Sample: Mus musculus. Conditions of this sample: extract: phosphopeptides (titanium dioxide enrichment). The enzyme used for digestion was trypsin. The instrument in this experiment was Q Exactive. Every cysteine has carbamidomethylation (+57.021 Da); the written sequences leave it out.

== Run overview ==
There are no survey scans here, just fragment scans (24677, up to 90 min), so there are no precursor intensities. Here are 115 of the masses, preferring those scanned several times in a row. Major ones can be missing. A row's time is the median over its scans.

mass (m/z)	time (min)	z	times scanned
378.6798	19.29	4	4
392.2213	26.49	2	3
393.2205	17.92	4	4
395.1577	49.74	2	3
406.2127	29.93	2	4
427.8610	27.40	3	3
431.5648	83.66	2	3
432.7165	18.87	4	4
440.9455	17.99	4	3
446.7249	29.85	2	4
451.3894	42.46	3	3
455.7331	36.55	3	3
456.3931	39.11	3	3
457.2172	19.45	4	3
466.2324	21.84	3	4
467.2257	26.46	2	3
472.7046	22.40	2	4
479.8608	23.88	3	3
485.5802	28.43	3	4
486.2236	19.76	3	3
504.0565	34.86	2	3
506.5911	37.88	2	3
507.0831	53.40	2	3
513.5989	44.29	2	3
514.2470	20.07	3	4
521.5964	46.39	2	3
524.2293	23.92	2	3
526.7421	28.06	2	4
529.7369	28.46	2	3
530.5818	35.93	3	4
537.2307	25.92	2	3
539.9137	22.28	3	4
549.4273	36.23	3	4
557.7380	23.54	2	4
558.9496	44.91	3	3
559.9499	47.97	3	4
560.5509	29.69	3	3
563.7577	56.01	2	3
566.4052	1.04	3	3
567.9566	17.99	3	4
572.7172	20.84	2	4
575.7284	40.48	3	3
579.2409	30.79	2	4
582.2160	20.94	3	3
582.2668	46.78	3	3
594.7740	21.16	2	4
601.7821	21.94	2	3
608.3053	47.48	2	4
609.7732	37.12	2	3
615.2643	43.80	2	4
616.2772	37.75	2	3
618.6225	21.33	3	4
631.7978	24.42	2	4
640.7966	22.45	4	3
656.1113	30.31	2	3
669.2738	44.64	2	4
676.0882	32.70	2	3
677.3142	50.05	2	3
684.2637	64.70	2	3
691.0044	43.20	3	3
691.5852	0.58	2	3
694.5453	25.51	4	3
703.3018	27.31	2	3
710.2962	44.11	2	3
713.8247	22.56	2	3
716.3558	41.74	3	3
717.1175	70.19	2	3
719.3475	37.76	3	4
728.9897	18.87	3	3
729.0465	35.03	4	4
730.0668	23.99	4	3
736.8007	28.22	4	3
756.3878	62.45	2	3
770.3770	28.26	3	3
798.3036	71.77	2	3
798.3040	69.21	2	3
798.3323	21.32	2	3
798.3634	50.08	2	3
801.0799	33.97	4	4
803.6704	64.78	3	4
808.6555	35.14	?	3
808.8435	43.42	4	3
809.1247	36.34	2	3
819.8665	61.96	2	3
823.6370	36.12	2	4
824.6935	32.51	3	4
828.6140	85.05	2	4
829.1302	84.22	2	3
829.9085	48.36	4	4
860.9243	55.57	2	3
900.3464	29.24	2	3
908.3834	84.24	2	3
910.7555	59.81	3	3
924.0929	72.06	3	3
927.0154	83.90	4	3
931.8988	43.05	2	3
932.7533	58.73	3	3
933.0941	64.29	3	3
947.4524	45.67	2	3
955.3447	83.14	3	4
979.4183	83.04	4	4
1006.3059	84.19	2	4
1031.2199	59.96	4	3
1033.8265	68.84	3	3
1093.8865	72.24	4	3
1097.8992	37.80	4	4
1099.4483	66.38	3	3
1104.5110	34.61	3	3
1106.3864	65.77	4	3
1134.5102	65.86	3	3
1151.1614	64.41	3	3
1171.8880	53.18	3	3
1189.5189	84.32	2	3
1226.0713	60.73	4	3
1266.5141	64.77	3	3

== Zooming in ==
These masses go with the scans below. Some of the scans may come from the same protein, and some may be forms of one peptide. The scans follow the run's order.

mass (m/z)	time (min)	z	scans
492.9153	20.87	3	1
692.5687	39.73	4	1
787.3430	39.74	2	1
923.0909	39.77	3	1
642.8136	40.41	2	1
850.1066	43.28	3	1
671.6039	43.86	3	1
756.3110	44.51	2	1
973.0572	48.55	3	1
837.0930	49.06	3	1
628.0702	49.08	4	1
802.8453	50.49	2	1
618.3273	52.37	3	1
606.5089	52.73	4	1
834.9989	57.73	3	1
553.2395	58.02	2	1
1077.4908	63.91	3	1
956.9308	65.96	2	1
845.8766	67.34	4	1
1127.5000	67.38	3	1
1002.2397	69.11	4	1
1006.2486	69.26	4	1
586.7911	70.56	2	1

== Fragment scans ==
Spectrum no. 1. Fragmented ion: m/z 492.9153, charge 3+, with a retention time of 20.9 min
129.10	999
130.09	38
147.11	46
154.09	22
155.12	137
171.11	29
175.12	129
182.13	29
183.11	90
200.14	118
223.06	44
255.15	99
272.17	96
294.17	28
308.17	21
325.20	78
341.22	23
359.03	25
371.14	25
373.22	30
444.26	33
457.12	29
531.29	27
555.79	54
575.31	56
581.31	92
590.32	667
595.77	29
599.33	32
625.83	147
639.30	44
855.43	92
Peptide matches:
1) KAPARPSS[Phospho]ASATPR (low)
2) KAPARPS[Phospho]SASATPR (low)
These differ only in where the modification sits.
Fragment annotation for the first candidate: {"175.12": "y1", "182.13": "b2-H2O", "183.11": "b2-NH3", "200.14": "b2", "255.15": "y2-NH3", "272.17": "y2", "325.20": "PAR internal", "373.22": "y3", "444.26": "y4", "531.29": "y5", "590.32": "y12-H3PO4++", "625.83": "y13-H3PO4++", "639.30": "y12++", "855.43": "y9-H3PO4"}

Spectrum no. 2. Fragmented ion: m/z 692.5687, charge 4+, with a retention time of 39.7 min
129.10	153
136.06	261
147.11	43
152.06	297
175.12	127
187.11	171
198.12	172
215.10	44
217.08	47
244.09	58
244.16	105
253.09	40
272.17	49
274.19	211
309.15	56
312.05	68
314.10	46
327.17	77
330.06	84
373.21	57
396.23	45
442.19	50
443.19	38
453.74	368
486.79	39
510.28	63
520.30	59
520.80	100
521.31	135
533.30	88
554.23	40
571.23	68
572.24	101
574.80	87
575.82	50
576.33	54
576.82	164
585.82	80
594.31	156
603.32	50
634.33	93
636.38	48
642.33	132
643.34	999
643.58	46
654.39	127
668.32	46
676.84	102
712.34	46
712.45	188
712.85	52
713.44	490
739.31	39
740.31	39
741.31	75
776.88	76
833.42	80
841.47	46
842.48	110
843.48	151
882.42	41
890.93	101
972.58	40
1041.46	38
Peptide matches:
1) RPVVTTHDLEAPS[Phospho]RANS[Phospho]QDSLASR (moderate)
2) RPVVTTHDLEAPSRANSQDS[Phospho]LAS[Phospho]R (very low)
These differ only in where the modification sits.
Fragment annotation for the first candidate: {"175.12": "y1", "396.23": "b7++", "453.74": "b8++", "510.28": "b9++", "533.30": "y5", "574.80": "b10++", "636.38": "b6-H2O", "654.39": "b6"}

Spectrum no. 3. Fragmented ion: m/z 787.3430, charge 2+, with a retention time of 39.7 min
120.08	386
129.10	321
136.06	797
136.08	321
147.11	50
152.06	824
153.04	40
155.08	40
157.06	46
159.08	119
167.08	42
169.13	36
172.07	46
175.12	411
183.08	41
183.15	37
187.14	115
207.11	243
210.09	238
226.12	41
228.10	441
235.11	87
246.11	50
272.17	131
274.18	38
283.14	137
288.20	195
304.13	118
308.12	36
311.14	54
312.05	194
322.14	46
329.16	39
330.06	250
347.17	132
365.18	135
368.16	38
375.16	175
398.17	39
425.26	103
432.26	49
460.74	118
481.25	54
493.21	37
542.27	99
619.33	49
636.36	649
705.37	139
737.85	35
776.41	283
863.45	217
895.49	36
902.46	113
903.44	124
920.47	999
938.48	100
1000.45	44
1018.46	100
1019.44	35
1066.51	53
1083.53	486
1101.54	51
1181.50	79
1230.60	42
Peptide matches:
1) ASSFYGSAS[Phospho]PNHLR (very high)
Fragment annotation: {"120.08": "immonium F", "136.08": "immonium Y", "159.08": "b2", "175.12": "y1", "207.11": "SF-CO internal", "228.10": "b3-H2O", "235.11": "SF internal", "246.11": "b3", "283.14": "FY-CO internal", "288.20": "y2", "304.13": "SSF-H2O internal", "308.12": "YGS internal", "311.14": "FY internal", "322.14": "SSF internal", "368.16": "FYG internal", "375.16": "b4-H2O", "398.17": "SFY internal", "425.26": "y3", "460.74": "y9-H3PO4++", "542.27": "y10-H3PO4++", "619.33": "y5-NH3", "636.36": "y5", "705.37": "y6-H3PO4", "776.41": "y7-H3PO4", "863.45": "y8-H3PO4", "920.47": "y9-H3PO4", "1083.53": "y10-H3PO4", "1181.50": "y10", "1230.60": "y11-H3PO4"}

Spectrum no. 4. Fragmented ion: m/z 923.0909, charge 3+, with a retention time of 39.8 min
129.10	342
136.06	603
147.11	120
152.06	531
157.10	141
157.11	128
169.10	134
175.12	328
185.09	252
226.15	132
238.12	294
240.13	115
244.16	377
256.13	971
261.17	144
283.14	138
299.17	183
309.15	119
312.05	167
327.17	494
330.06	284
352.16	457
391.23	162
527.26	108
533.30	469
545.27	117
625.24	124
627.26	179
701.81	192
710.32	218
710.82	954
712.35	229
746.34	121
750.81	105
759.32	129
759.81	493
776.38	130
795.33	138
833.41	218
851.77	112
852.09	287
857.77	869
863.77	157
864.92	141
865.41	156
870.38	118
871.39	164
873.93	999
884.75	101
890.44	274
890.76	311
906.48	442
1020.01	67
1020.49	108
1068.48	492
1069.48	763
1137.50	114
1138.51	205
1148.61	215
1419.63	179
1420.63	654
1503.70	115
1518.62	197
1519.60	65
Peptide matches:
1) RPVVTTHDLEAPS[Phospho]RANS[Phospho]QDSLASR (low)
Fragment annotation: {"157.11": "y1-H2O", "175.12": "y1", "533.30": "y5", "906.48": "b8", "1148.61": "b10"}

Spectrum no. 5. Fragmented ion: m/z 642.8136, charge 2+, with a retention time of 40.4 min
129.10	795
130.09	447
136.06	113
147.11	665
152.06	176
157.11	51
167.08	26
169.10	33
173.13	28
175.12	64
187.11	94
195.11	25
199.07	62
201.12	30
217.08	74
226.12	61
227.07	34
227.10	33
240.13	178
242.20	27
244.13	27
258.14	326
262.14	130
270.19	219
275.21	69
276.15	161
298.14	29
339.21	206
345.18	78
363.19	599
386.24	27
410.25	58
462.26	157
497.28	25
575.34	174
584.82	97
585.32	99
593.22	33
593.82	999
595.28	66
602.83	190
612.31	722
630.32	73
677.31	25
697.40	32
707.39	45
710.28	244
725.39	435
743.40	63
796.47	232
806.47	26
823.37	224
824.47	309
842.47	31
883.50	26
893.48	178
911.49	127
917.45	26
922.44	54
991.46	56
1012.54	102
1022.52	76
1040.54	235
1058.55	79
Peptide matches:
1) RLS[Phospho]ASDIVSEK (high)
2) RLSAS[Phospho]DIVSEK (very low)
These differ only in where the modification sits.
Fragment annotation for the first candidate: {"129.10": "y1-H2O", "130.09": "y1-NH3", "147.11": "y1", "169.10": "VS-H2O internal", "187.11": "VS internal", "199.07": "SE-H2O internal", "217.08": "SE internal", "242.20": "a2", "258.14": "y2-H2O", "270.19": "b2", "276.15": "y2", "339.21": "b3-H3PO4", "345.18": "y3-H2O", "363.19": "y3", "410.25": "b4-H3PO4", "462.26": "y4", "497.28": "b5-H3PO4", "575.34": "y5", "593.82": "p-H3PO4++", "612.31": "b6-H3PO4", "710.28": "b6", "725.39": "b7-H3PO4", "823.37": "b7", "824.47": "b8-H3PO4", "911.49": "b9-H3PO4", "917.45": "y9-H3PO4", "922.44": "b8", "991.46": "b9-H2O", "1040.54": "b10-H3PO4"}

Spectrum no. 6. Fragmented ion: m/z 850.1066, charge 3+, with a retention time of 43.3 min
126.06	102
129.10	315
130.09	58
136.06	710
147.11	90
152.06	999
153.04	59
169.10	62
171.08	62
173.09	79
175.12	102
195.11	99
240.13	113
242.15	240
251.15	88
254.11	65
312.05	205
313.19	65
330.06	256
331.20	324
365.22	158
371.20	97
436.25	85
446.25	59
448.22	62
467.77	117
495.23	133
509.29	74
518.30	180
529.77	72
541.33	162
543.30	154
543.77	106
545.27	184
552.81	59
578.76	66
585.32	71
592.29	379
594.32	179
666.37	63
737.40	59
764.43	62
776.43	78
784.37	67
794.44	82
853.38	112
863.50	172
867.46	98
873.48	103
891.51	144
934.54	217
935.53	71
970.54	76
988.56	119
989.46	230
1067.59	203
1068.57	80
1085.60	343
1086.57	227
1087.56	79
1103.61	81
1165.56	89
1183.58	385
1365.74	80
Peptide matches:
1) LQEKPPAVATSTAAPPPPSS[Phospho]PLPSK (moderate)
2) LQEKPPAVATSTAAPPPPS[Phospho]SPLPSK (very low)
These differ only in where the modification sits.
Fragment annotation for the first candidate: {"129.10": "y1-H2O", "130.09": "y1-NH3", "147.11": "y1", "169.10": "PA internal", "173.09": "AT internal", "195.11": "PP internal", "240.13": "AAP internal", "242.15": "b2", "313.19": "y3-H2O", "331.20": "y3", "365.22": "PPAV internal", "371.20": "b3", "436.25": "PPAVA internal", "446.25": "y9-H3PO4++", "467.77": "b9++", "495.23": "y9++", "509.29": "b10-H2O++", "518.30": "b10++", "541.33": "y5", "543.30": "y11-H3PO4++", "543.77": "y10++", "552.81": "b11-H2O++", "592.29": "y11++", "764.43": "b7", "794.44": "y8-H3PO4", "863.50": "b8", "934.54": "b9", "988.56": "y10-H3PO4", "989.46": "y9", "1085.60": "y11-H3PO4", "1165.56": "y11-H2O", "1183.58": "y11", "1365.74": "b14"}

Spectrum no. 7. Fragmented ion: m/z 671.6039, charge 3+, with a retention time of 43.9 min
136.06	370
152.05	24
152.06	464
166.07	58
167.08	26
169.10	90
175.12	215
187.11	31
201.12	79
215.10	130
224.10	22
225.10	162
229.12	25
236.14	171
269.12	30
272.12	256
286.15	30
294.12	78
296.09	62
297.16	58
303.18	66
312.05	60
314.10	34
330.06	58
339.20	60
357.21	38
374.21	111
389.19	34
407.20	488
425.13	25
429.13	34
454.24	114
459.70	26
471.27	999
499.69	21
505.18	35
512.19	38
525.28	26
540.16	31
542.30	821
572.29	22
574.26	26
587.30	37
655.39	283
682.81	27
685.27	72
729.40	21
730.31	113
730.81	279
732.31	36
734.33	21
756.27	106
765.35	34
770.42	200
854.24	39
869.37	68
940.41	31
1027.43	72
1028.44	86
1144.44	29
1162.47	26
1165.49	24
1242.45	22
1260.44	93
Peptide matches:
1) HSS[Phospho]LPTES[Phospho]DEDIAPAQR (moderate)
2) HSS[Phospho]LPT[Phospho]ESDEDIAPAQR (very low)
These differ only in where the modification sits.
Fragment annotation for the first candidate: {"169.10": "AP internal", "175.12": "y1", "201.12": "DI-CO internal", "225.10": "b2", "229.12": "DI internal", "236.14": "y4++", "286.15": "y2-NH3", "294.12": "b3-H3PO4", "297.16": "PAQ internal", "303.18": "y2", "374.21": "y3", "407.20": "b4-H3PO4", "454.24": "y4-NH3", "471.27": "y4", "505.18": "b4", "525.28": "y5-NH3", "542.30": "y5", "655.39": "y6", "685.27": "b6-H2O", "770.42": "y7", "1260.44": "b11-H3PO4"}

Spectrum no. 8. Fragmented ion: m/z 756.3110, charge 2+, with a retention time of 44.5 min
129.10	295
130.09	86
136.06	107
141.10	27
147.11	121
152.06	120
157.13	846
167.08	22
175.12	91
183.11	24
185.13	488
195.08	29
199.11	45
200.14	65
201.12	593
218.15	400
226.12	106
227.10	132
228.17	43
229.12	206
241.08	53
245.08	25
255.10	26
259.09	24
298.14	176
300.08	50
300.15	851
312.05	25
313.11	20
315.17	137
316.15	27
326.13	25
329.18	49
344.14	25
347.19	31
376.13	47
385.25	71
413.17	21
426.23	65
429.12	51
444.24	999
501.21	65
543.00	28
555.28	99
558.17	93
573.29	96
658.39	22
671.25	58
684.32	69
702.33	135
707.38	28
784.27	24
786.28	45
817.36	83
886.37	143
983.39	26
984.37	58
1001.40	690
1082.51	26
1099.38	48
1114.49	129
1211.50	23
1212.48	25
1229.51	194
Peptide matches:
1) ALDIDS[Phospho]DEEPEAK (very high)
Fragment annotation: {"129.10": "y1-H2O", "130.09": "y1-NH3", "147.11": "y1", "157.13": "a2", "185.13": "b2", "199.11": "EP-CO internal", "200.14": "y2-H2O", "201.12": "y2-NH3", "218.15": "y2", "227.10": "EP internal", "229.12": "LD internal", "241.08": "EE-H2O internal", "245.08": "DE internal", "259.09": "EE internal", "298.14": "PEA internal", "300.15": "b3", "329.18": "y3-H2O", "344.14": "DID internal", "347.19": "y3", "426.23": "y4-H2O", "444.24": "y4", "501.21": "y9-H3PO4++", "555.28": "y5-H2O", "573.29": "y5", "684.32": "y6-H2O", "702.33": "y6", "817.36": "y7", "886.37": "y8-H3PO4", "1001.40": "y9-H3PO4", "1099.38": "y9", "1114.49": "y10-H3PO4", "1229.51": "y11-H3PO4"}

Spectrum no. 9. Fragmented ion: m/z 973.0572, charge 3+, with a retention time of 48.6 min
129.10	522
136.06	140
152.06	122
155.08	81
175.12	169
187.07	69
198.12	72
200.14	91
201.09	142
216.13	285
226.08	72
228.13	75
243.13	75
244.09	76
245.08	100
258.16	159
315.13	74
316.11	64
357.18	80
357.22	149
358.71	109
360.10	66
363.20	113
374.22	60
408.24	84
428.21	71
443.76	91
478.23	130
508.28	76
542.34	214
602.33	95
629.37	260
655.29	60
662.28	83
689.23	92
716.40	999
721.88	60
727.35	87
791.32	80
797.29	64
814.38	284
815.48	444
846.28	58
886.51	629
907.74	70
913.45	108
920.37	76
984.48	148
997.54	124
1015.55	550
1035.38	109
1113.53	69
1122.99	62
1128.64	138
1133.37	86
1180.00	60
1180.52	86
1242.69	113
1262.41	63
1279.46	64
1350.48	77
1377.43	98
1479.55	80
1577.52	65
Peptide matches:
1) SKFDS[Phospho]DEEDEDAENLEAVSSGKVT[Phospho]R (very high)
Fragment annotation: {"175.12": "y1", "187.07": "DA internal", "198.12": "b2-H2O", "200.14": "NL-CO internal", "201.09": "AE internal", "216.13": "b2", "226.08": "EN-H2O internal", "228.13": "NL internal", "243.13": "LE internal", "244.09": "EN internal", "245.08": "DE internal", "258.16": "y2-H3PO4", "315.13": "AEN internal", "316.11": "EDA internal", "357.18": "ENL internal", "357.22": "y3-H3PO4", "358.71": "y7-H3PO4++", "360.10": "DED internal", "363.20": "b3", "408.24": "y8-H3PO4++", "428.21": "AENL internal", "443.76": "y9-H3PO4++", "478.23": "b4", "508.28": "y10-H3PO4++", "542.34": "y5-H3PO4", "629.37": "y6-H3PO4", "662.28": "b6-H3PO4", "689.23": "b11++", "716.40": "y7-H3PO4", "721.88": "y14-H3PO4++", "727.35": "y6", "791.32": "b7-H3PO4", "797.29": "b14-H3PO4++", "814.38": "y7", "815.48": "y8-H3PO4", "846.28": "b14++", "886.51": "y9-H3PO4", "913.45": "y8", "920.37": "b8-H3PO4", "984.48": "y9", "1015.55": "y10-H3PO4", "1035.38": "b9-H3PO4", "1113.53": "y10", "1128.64": "y11-H3PO4", "1133.37": "b9", "1242.69": "y12-H3PO4", "1262.41": "b10", "1279.46": "b11-H3PO4", "1350.48": "b12-H3PO4", "1377.43": "b11", "1479.55": "b13-H3PO4", "1577.52": "b13"}

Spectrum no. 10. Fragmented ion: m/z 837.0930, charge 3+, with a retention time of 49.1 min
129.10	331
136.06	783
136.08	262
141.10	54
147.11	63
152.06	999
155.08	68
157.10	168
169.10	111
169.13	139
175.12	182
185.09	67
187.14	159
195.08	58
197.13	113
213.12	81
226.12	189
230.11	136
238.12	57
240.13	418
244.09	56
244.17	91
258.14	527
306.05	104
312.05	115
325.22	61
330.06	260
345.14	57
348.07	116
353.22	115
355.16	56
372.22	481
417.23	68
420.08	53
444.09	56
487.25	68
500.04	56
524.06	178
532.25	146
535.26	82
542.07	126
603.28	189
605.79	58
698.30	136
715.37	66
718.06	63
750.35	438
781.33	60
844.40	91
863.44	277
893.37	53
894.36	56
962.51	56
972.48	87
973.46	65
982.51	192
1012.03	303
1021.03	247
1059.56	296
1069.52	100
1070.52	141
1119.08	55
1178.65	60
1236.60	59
Peptide matches:
1) GVTIPYRPKPSSS[Phospho]PVIFAGGQDR (moderate)
2) GVTIPYRPKPSS[Phospho]SPVIFAGGQDR (very low)
3) GVTIPYRPKPS[Phospho]SSPVIFAGGQDR (very low)
These differ only in where the modification sits.
Fragment annotation for the first candidate: {"129.10": "a2", "136.08": "immonium Y", "157.10": "b2", "175.12": "y1", "238.12": "y4++", "240.13": "b3-H2O", "258.14": "b3", "353.22": "b4-H2O", "417.23": "PYR internal", "532.25": "y5", "603.28": "y6", "750.35": "y7", "863.44": "y8", "962.51": "y9", "1021.03": "y19-H3PO4++", "1059.56": "y10", "1119.08": "b22-H3PO4++"}

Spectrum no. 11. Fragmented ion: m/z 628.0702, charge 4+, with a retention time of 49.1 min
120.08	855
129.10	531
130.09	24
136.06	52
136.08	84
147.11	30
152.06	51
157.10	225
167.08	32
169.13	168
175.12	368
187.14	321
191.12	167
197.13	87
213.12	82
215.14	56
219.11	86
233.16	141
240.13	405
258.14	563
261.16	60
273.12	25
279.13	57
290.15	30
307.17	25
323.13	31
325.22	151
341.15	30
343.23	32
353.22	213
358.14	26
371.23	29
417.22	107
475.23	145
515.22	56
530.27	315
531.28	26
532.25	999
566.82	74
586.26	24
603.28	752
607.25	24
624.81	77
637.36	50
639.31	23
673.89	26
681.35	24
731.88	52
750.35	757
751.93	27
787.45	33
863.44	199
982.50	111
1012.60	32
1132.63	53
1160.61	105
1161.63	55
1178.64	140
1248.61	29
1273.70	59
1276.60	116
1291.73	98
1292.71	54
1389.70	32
Peptide matches:
1) GVTIPYRPKPSSS[Phospho]PVIFAGGQDR (low)
2) GVTIPYRPKPSS[Phospho]SPVIFAGGQDR (very low)
3) GVTIPYRPKPS[Phospho]SSPVIFAGGQDR (very low)
These differ only in where the modification sits.
Fragment annotation for the first candidate: {"120.08": "immonium F", "129.10": "a2", "136.08": "immonium Y", "157.10": "b2", "169.13": "PV-CO internal", "175.12": "y1", "187.14": "TI-CO internal", "191.12": "FA-CO internal", "197.13": "PV internal", "215.14": "TI internal", "219.11": "FA internal", "233.16": "IF-CO internal", "240.13": "b3-H2O", "258.14": "b3", "261.16": "IF internal", "273.12": "y2-NH3", "290.15": "y2", "343.23": "a4", "353.22": "b4-H2O", "358.14": "GGQD internal", "371.23": "b4", "417.22": "PYR internal", "475.23": "y4", "515.22": "y5-NH3", "532.25": "y5", "586.26": "y6-NH3", "603.28": "y6", "750.35": "y7", "787.45": "b7", "863.44": "y8", "1012.60": "b9"}

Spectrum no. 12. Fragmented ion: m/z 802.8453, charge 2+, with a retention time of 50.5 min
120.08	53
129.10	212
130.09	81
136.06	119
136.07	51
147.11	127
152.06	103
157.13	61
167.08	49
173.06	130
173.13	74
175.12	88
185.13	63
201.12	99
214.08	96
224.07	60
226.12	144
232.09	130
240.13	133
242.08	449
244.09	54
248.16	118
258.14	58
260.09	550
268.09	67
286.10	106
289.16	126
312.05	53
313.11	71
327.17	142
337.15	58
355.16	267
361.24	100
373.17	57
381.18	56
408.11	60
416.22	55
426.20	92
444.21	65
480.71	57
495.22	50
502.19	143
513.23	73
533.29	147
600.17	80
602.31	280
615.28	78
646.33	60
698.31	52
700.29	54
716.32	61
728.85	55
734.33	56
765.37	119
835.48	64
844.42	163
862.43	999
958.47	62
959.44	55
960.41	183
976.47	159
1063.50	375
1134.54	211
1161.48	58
Peptide matches:
1) DGSLASNPYS[Phospho]GDLTK (very high)
Fragment annotation: {"129.10": "y1-H2O", "130.09": "y1-NH3", "136.07": "immonium Y", "147.11": "y1", "157.13": "LA-CO internal", "173.06": "b2", "173.13": "SL-CO internal", "185.13": "LA internal", "201.12": "SL internal", "232.09": "a3", "240.13": "GSL-H2O internal", "242.08": "b3-H2O", "248.16": "y2", "258.14": "GSL internal", "260.09": "b3", "355.16": "b4-H2O", "361.24": "y3", "373.17": "b4", "416.22": "a5", "426.20": "b5-H2O", "444.21": "b5", "480.71": "y8++", "513.23": "b6-H2O", "533.29": "y5", "600.17": "PYS[Phospho]GD internal", "602.31": "y6-H3PO4", "700.29": "y6", "765.37": "y7-H3PO4", "862.43": "y8-H3PO4", "960.41": "y8", "976.47": "y9-H3PO4", "1063.50": "y10-H3PO4", "1134.54": "y11-H3PO4", "1161.48": "y10"}

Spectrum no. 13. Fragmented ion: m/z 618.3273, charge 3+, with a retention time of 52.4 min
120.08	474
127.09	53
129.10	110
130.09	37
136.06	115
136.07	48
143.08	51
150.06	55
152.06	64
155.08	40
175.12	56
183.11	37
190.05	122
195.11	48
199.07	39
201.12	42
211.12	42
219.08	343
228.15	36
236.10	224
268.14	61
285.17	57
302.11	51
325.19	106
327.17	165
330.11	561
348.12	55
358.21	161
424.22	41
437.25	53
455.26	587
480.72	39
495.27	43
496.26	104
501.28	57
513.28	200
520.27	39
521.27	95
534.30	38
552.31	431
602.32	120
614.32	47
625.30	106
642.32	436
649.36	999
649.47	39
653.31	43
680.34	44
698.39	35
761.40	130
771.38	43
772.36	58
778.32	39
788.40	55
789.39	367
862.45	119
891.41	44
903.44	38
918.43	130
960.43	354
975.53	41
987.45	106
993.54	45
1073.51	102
Peptide matches:
1) ARPTS[Phospho]AGGLSLLPPPPGGK (moderate)
2) ARPT[Phospho]SAGGLSLLPPPPGGK (very low)
These differ only in where the modification sits.
Fragment annotation for the first candidate: {"127.09": "PG-CO internal", "129.10": "y1-H2O", "130.09": "y1-NH3", "155.08": "PG internal", "183.11": "LS-H2O internal", "195.11": "PP internal", "201.12": "LS internal", "211.12": "b2-NH3", "228.15": "b2", "325.19": "y7++", "358.21": "y4", "455.26": "y5", "480.72": "b10-H2O++", "495.27": "b5-H3PO4", "552.31": "y6", "649.36": "y7", "680.34": "b8-H3PO4", "778.32": "b8", "788.40": "b16-NH3++", "891.41": "b9", "960.43": "b10-H2O", "993.54": "b11-H3PO4", "1073.51": "b11-H2O"}

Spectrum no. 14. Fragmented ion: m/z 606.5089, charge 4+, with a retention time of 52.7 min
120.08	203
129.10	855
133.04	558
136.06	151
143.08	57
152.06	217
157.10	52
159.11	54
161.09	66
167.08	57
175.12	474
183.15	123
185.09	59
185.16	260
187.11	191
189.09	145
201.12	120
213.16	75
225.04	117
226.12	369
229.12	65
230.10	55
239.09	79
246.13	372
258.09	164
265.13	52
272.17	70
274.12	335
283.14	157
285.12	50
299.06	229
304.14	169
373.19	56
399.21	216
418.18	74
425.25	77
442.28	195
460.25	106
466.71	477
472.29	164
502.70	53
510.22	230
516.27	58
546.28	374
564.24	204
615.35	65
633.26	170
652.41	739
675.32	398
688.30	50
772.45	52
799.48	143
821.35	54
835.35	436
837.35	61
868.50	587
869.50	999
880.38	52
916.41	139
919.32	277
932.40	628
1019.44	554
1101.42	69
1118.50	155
Peptide matches:
1) STS[Phospho]PHDVDLCLVSPCEFSHR (very high)
Fragment annotation: {"120.08": "immonium F", "133.04": "immonium C(cam)", "161.09": "a2", "175.12": "y1", "189.09": "b2", "265.13": "y4-NH3++", "373.19": "CLV internal", "399.21": "y3", "418.18": "y6++", "466.71": "y7++", "510.22": "y8++", "546.28": "y4", "564.24": "PHDVD internal", "675.32": "y5", "821.35": "b8-H3PO4", "835.35": "y6", "919.32": "b8", "932.40": "y7", "1019.44": "y8", "1118.50": "y9"}

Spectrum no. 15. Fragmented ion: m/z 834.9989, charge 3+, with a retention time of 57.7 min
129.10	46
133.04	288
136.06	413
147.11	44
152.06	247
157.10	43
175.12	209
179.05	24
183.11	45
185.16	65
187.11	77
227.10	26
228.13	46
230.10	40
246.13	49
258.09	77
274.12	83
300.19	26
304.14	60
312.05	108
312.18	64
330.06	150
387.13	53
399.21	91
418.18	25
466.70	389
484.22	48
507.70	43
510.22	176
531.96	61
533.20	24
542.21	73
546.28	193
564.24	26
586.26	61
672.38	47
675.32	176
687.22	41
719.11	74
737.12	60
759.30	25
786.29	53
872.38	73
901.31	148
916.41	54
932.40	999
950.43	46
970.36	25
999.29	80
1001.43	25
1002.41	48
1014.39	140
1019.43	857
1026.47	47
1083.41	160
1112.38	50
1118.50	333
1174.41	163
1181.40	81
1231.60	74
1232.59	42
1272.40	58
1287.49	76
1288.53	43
Against scan 14, this peptide measures about 79.97 Da heavier. The peaks in common include scan 14's y4, y5, y6++, y7, y7++, y8, y8++ and y9. Moved by the same mass: that scan's b8 to 999.29.
Peptide matches:
1) S[Phospho]TS[Phospho]PHDVDLCLVSPCEFSHR (moderate)
2) ST[Phospho]S[Phospho]PHDVDLCLVSPCEFSHR (very low)
3) S[Phospho]T[Phospho]SPHDVDLCLVSPCEFSHR (very low)
These differ only in where the modification sits.
Fragment annotation for the first candidate: {"133.04": "immonium C(cam)", "175.12": "y1", "187.11": "VS internal", "230.10": "PC-CO internal", "246.13": "LC-CO internal", "258.09": "PC internal", "274.12": "LC internal", "300.19": "LVS internal", "312.18": "y2", "387.13": "PCE internal", "399.21": "y3", "418.18": "y6++", "466.70": "y7++", "507.70": "b9-H3PO4++", "510.22": "y8++", "546.28": "y4", "564.24": "PHDVD internal", "675.32": "y5", "687.22": "b6-H3PO4", "786.29": "b13++", "901.31": "b8-H3PO4", "932.40": "y7", "970.36": "b16-H2O++", "999.29": "b8", "1001.43": "y8-H2O", "1002.41": "y8-NH3", "1014.39": "b9-H3PO4", "1019.43": "y8", "1118.50": "y9", "1174.41": "b10-H3PO4", "1272.40": "b10"}

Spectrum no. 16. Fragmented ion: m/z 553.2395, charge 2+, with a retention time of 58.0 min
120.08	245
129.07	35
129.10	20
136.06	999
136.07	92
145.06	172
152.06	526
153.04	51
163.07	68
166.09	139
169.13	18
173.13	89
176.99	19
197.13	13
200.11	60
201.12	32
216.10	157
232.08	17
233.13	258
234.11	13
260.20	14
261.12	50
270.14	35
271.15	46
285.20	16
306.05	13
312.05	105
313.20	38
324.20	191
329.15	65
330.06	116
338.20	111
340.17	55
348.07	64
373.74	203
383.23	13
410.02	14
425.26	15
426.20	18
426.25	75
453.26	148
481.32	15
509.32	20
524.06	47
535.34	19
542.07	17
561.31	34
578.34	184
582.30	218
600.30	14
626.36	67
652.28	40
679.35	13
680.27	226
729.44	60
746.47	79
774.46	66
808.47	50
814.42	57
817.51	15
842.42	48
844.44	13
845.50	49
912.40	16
Peptide matches:
1) RNS[Phospho]LEPYF (very high)
Fragment annotation: {"120.08": "immonium F", "136.07": "immonium Y", "166.09": "y1", "271.15": "b2", "329.15": "y2", "340.17": "b3-H3PO4", "426.20": "y3", "453.26": "b4-H3PO4", "582.30": "b5-H3PO4", "652.28": "a5", "679.35": "b6-H3PO4", "680.27": "b5", "842.42": "b7-H3PO4"}

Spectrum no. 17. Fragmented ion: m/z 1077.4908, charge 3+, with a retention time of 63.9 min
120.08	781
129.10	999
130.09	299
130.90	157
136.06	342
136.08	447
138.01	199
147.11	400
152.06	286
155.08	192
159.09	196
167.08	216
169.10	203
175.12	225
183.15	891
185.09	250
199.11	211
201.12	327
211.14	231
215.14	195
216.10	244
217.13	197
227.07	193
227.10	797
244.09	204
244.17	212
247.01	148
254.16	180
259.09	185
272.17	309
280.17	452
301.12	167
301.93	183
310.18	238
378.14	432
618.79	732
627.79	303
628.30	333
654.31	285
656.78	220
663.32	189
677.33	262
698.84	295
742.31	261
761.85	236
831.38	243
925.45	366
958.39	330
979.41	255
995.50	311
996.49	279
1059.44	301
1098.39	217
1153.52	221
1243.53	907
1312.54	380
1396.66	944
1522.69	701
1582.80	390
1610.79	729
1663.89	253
Peptide matches:
1) RPEFFTFGGNTAALTPLS[Phospho]PSTSENCSAYK (very high)
Fragment annotation: {"120.08": "immonium F", "129.10": "y1-H2O", "130.09": "y1-NH3", "136.08": "immonium Y", "147.11": "y1", "167.08": "PS-H2O internal", "183.15": "PL-CO internal", "185.09": "PS internal", "199.11": "TP internal", "211.14": "PL internal", "215.14": "LT internal", "216.10": "NT internal", "227.10": "PE internal", "244.09": "EN internal", "254.16": "b2", "310.18": "y2", "378.14": "PLS[Phospho] internal", "618.79": "b11-H2O++", "627.79": "b11++", "628.30": "b11++ isotope", "654.31": "b12-H2O++", "656.78": "y12-H3PO4++", "663.32": "b12++", "677.33": "b5", "698.84": "b13++", "742.31": "y6", "761.85": "y14-H3PO4++", "925.45": "b7", "958.39": "y8", "1059.44": "y9", "1153.52": "b10", "1243.53": "y11", "1312.54": "y12-H3PO4", "1396.66": "b13", "1522.69": "y14-H3PO4", "1582.80": "a15", "1610.79": "b15"}

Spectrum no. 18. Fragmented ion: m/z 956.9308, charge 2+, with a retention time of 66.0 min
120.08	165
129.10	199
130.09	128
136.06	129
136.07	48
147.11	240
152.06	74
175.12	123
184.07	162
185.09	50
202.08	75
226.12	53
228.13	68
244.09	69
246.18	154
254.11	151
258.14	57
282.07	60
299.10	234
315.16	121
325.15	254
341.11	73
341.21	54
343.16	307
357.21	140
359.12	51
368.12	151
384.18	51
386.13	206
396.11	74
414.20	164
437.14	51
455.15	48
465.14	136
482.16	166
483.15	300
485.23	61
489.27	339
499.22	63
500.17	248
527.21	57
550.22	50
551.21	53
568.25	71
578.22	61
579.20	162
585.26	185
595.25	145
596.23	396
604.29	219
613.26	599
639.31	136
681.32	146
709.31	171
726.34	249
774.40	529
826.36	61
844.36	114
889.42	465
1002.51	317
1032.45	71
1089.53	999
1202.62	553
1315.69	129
Peptide matches:
1) NSDS[Phospho]NLLSLDGLDNEVK (moderate)
2) NS[Phospho]DSNLLSLDGLDNEVK (very low)
These differ only in where the modification sits.
Fragment annotation for the first candidate: {"129.10": "y1-H2O", "130.09": "y1-NH3", "147.11": "y1", "184.07": "b2-H2O", "202.08": "b2", "228.13": "NL internal", "244.09": "NE internal", "246.18": "y2", "299.10": "b3-H2O", "341.11": "DNE-H2O internal", "341.21": "NLL internal", "343.16": "LDN internal", "357.21": "y3-H2O", "359.12": "DNE internal", "386.13": "b4-H3PO4", "489.27": "y4", "500.17": "b5-H3PO4", "604.29": "y5", "613.26": "b6-H3PO4", "726.34": "b7-H3PO4", "774.40": "y7", "889.42": "y8", "1002.51": "y9", "1089.53": "y10", "1202.62": "y11", "1315.69": "y12"}

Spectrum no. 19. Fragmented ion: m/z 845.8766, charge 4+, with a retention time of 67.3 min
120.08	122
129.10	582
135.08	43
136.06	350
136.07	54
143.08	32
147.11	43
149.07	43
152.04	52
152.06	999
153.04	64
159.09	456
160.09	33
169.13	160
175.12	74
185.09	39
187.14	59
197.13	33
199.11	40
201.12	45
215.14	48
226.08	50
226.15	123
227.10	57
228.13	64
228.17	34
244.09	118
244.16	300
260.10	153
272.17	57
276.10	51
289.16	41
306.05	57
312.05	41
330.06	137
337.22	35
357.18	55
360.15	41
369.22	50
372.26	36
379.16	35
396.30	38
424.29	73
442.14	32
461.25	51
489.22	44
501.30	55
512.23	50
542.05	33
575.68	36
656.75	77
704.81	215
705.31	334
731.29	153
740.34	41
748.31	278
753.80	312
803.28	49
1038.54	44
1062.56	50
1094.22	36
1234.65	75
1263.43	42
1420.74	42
Peptide matches:
1) KVPVPEGLDLDAWINEPPS[Phospho]DSES[Phospho]EDEKPK (very low)
2) KVPVPEGLDLDAWINEPPS[Phospho]DS[Phospho]ESEDEKPK (very low)
3) KVPVPEGLDLDAWINEPPSDS[Phospho]ES[Phospho]EDEKPK (very low)
These differ only in where the modification sits.
Fragment annotation for the first candidate: {"129.10": "y1-H2O", "147.11": "y1", "159.09": "immonium W", "226.15": "y2-H2O", "228.17": "b2", "244.16": "y2", "357.18": "INE internal", "372.26": "y3", "424.29": "b4", "501.30": "y4", "512.23": "PEGLD internal", "656.75": "y11-H3PO4++", "753.80": "y13-H3PO4++", "1234.65": "b12", "1420.74": "b13"}

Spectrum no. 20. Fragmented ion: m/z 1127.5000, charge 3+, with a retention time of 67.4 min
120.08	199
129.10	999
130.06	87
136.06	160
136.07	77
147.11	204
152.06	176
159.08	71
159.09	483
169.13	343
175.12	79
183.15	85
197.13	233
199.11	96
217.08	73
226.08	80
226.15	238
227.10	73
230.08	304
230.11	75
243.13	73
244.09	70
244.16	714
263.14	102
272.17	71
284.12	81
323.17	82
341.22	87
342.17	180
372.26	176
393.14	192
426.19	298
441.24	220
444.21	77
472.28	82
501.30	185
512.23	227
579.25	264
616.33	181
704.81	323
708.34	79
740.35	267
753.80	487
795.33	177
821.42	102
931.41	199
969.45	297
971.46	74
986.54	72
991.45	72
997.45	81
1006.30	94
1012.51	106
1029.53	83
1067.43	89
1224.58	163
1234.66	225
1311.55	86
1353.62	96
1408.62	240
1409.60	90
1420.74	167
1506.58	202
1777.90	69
Peptide matches:
1) KVPVPEGLDLDAWINEPPSDS[Phospho]ES[Phospho]EDEKPK (very low)
2) KVPVPEGLDLDAWINEPPS[Phospho]DSES[Phospho]EDEKPK (very low)
3) KVPVPEGLDLDAWINEPPS[Phospho]DS[Phospho]ESEDEKPK (very low)
These differ only in where the modification sits.
Fragment annotation for the first candidate: {"129.10": "y1-H2O", "147.11": "y1", "159.09": "immonium W", "226.15": "y2-H2O", "244.16": "y2", "284.12": "PEG internal", "372.26": "y3", "501.30": "y4", "512.23": "PEGLD internal", "616.33": "y5", "753.80": "y13-H3PO4++", "1029.53": "b19++", "1234.66": "b12", "1420.74": "b13", "1506.58": "y13-H3PO4"}

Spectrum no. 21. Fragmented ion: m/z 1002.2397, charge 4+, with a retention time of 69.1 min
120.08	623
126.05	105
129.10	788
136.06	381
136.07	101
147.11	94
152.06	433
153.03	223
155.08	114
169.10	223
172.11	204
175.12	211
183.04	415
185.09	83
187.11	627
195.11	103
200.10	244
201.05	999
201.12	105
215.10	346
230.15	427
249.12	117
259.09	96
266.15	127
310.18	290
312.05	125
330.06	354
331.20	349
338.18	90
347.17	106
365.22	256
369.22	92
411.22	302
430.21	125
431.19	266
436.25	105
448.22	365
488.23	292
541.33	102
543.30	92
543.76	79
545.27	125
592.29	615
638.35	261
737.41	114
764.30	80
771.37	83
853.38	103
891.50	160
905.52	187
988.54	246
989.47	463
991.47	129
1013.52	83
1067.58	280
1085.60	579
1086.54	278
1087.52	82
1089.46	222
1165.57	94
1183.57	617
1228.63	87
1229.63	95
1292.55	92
Peptide matches:
1) QAFTPSSTMMEVFLQEKPPAVATSTAAPPPPSS[Phospho]PLPSK isolated at M+1 (moderate)
2) QAFTPSSTMMEVFLQEKPPAVATSTAAPPPPS[Phospho]SPLPSK isolated at M+1 (very low)
These differ only in where the modification sits.
Fragment annotation for the first candidate: {"120.08": "immonium F", "129.10": "y1-H2O", "147.11": "y1", "172.11": "a2", "200.10": "b2", "266.15": "PPA internal", "331.20": "y3", "347.17": "b3", "365.22": "PPAV internal", "430.21": "b4-H2O", "431.19": "b4-NH3", "436.25": "PPAVA internal", "448.22": "b4", "541.33": "y5", "543.30": "y11-H3PO4++", "543.76": "y10++", "545.27": "b5", "592.29": "y11++", "891.50": "y9-H3PO4", "988.54": "y10-H3PO4", "989.47": "y9", "1085.60": "y11-H3PO4", "1165.57": "y11-H2O", "1183.57": "y11"}

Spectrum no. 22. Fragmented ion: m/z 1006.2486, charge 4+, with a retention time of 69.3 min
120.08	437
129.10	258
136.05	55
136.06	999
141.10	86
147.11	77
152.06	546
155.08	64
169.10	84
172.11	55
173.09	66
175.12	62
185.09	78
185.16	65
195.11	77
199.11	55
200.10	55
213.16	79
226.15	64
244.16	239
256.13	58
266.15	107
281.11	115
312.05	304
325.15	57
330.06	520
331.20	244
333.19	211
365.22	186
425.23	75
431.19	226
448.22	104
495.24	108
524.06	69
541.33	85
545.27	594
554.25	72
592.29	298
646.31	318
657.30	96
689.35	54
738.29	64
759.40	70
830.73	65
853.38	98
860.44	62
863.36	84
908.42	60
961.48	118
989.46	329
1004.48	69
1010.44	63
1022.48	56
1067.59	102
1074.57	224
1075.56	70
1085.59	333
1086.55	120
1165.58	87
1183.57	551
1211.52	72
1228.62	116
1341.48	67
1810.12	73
Peptide matches:
1) QAFTPSSTM[Oxidation]MEVFLQEKPPAVATSTAAPPPPSS[Phospho]PLPSK isolated at M+1 (very low)
2) QAFTPSSTM[Oxidation]MEVFLQEKPPAVATSTAAPPPPS[Phospho]SPLPSK isolated at M+1 (very low)
3) QAFTPSSTMM[Oxidation]EVFLQEKPPAVATSTAAPPPPS[Phospho]SPLPSK isolated at M+1 (very low)
These differ only in where the modification sits.
Fragment annotation for the first candidate: {"120.08": "immonium F", "129.10": "y1-H2O", "147.11": "y1", "172.11": "a2", "200.10": "b2", "266.15": "PPA internal", "331.20": "y3", "365.22": "PPAV internal", "431.19": "b4-NH3", "448.22": "b4", "495.24": "y9++", "541.33": "y5", "545.27": "b5", "592.29": "y11++", "989.46": "y9", "1085.59": "y11-H3PO4", "1183.57": "y11"}

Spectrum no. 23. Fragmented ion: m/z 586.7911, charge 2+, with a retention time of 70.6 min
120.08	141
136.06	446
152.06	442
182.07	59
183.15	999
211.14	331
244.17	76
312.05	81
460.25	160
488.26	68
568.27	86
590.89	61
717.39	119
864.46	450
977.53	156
Peptide matches:
1) PLFGSIFS[Phospho]PK (high)
2) PLFGS[Phospho]IFSPK (very low)
These differ only in where the modification sits.
Fragment annotation for the first candidate: {"120.08": "immonium F", "183.15": "a2", "211.14": "b2", "244.17": "y2", "460.25": "y4-H3PO4", "717.39": "y7-H3PO4", "864.46": "y8-H3PO4", "977.53": "y9-H3PO4"}

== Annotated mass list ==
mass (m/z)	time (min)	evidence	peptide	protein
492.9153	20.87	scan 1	KAPARPSS[Phospho]ASATPR (site uncertain)	Map1s
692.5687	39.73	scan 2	RPVVTTHDLEAPS[Phospho]RANS[Phospho]QDSLASR (uncertain)	Map1s, if the peptide is right
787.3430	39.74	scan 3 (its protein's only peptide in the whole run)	ASSFYGSAS[Phospho]PNHLR	Mcph1 (rests on one peptide)
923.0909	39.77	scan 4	RPVVTTHDLEAPS[Phospho]RANS[Phospho]QDSLASR (uncertain)	Map1s, if the peptide is right
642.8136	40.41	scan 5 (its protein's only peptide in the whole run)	RLS[Phospho]ASDIVSEK (site uncertain)	Zfc3h1 (rests on one peptide)
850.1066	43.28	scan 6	LQEKPPAVATSTAAPPPPSS[Phospho]PLPSK (site uncertain)	Ubap2l
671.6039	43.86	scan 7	HSS[Phospho]LPTES[Phospho]DEDIAPAQR (site uncertain)	Ap3d1
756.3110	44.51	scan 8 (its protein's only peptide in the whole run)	ALDIDS[Phospho]DEEPEAK	Arhgef26 (rests on one peptide)
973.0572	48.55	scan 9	SKFDS[Phospho]DEEDEDAENLEAVSSGKVT[Phospho]R	Pnisr
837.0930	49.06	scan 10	GVTIPYRPKPSSS[Phospho]PVIFAGGQDR (site uncertain)	Pcbp2
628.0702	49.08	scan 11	GVTIPYRPKPSSS[Phospho]PVIFAGGQDR (site uncertain)	Pcbp2
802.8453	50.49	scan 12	DGSLASNPYS[Phospho]GDLTK	Ubap2l
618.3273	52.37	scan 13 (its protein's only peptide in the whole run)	ARPTS[Phospho]AGGLSLLPPPPGGK (site uncertain)	Necap2 (rests on one peptide)
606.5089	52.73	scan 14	STS[Phospho]PHDVDLCLVSPCEFSHR	Map1s
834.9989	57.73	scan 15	S[Phospho]TS[Phospho]PHDVDLCLVSPCEFSHR (site uncertain)	Map1s
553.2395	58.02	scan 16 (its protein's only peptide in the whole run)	RNS[Phospho]LEPYF	Ifi203 (rests on one peptide)
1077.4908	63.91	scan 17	RPEFFTFGGNTAALTPLS[Phospho]PSTSENCSAYK	Trappc8
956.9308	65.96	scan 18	NSDS[Phospho]NLLSLDGLDNEVK (site uncertain)	Trappc8
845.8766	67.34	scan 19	KVPVPEGLDLDAWINEPPS[Phospho]DSES[Phospho]EDEKPK (site uncertain)	Ap3d1
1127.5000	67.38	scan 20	KVPVPEGLDLDAWINEPPSDS[Phospho]ES[Phospho]EDEKPK (site uncertain)	Ap3d1
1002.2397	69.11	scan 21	QAFTPSSTMMEVFLQEKPPAVATSTAAPPPPSS[Phospho]PLPSK isolated at M+1 (site uncertain)	Ubap2l
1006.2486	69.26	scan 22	QAFTPSSTM[Oxidation]MEVFLQEKPPAVATSTAAPPPPSS[Phospho]PLPSK isolated at M+1 (only a guess)	Ubap2l, if the peptide is right
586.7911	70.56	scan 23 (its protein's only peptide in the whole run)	PLFGSIFS[Phospho]PK (site uncertain)	Cby1 (rests on one peptide)

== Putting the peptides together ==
- Scans 1, 14 and 15: 2 peptides of Microtubule-associated protein 1S (Map1s, Q8C052). These scans cover residues 658-677 and 779-792 of its 973 residues. Scans 2 and 4 may belong here too.
- Scans 6, 12 and 21: 3 peptides of Ubiquitin-associated protein 2-like (Ubap2l, Q80X50). These scans cover residues 442-479 and 870-884 of its 1107 residues. Scan 22 may belong here too.
- Scans 7, 19 and 20: 2 peptides of AP-3 complex subunit delta-1 (Ap3d1, O54774). These scans cover residues 614-642 and 753-769 of its 1199 residues.
- Scans 17 and 18: 2 peptides of Trafficking protein particle complex 8 (Trappc8, A0A286YCX6). These scans cover residues 272-288 and 954-982 of its 1437 residues.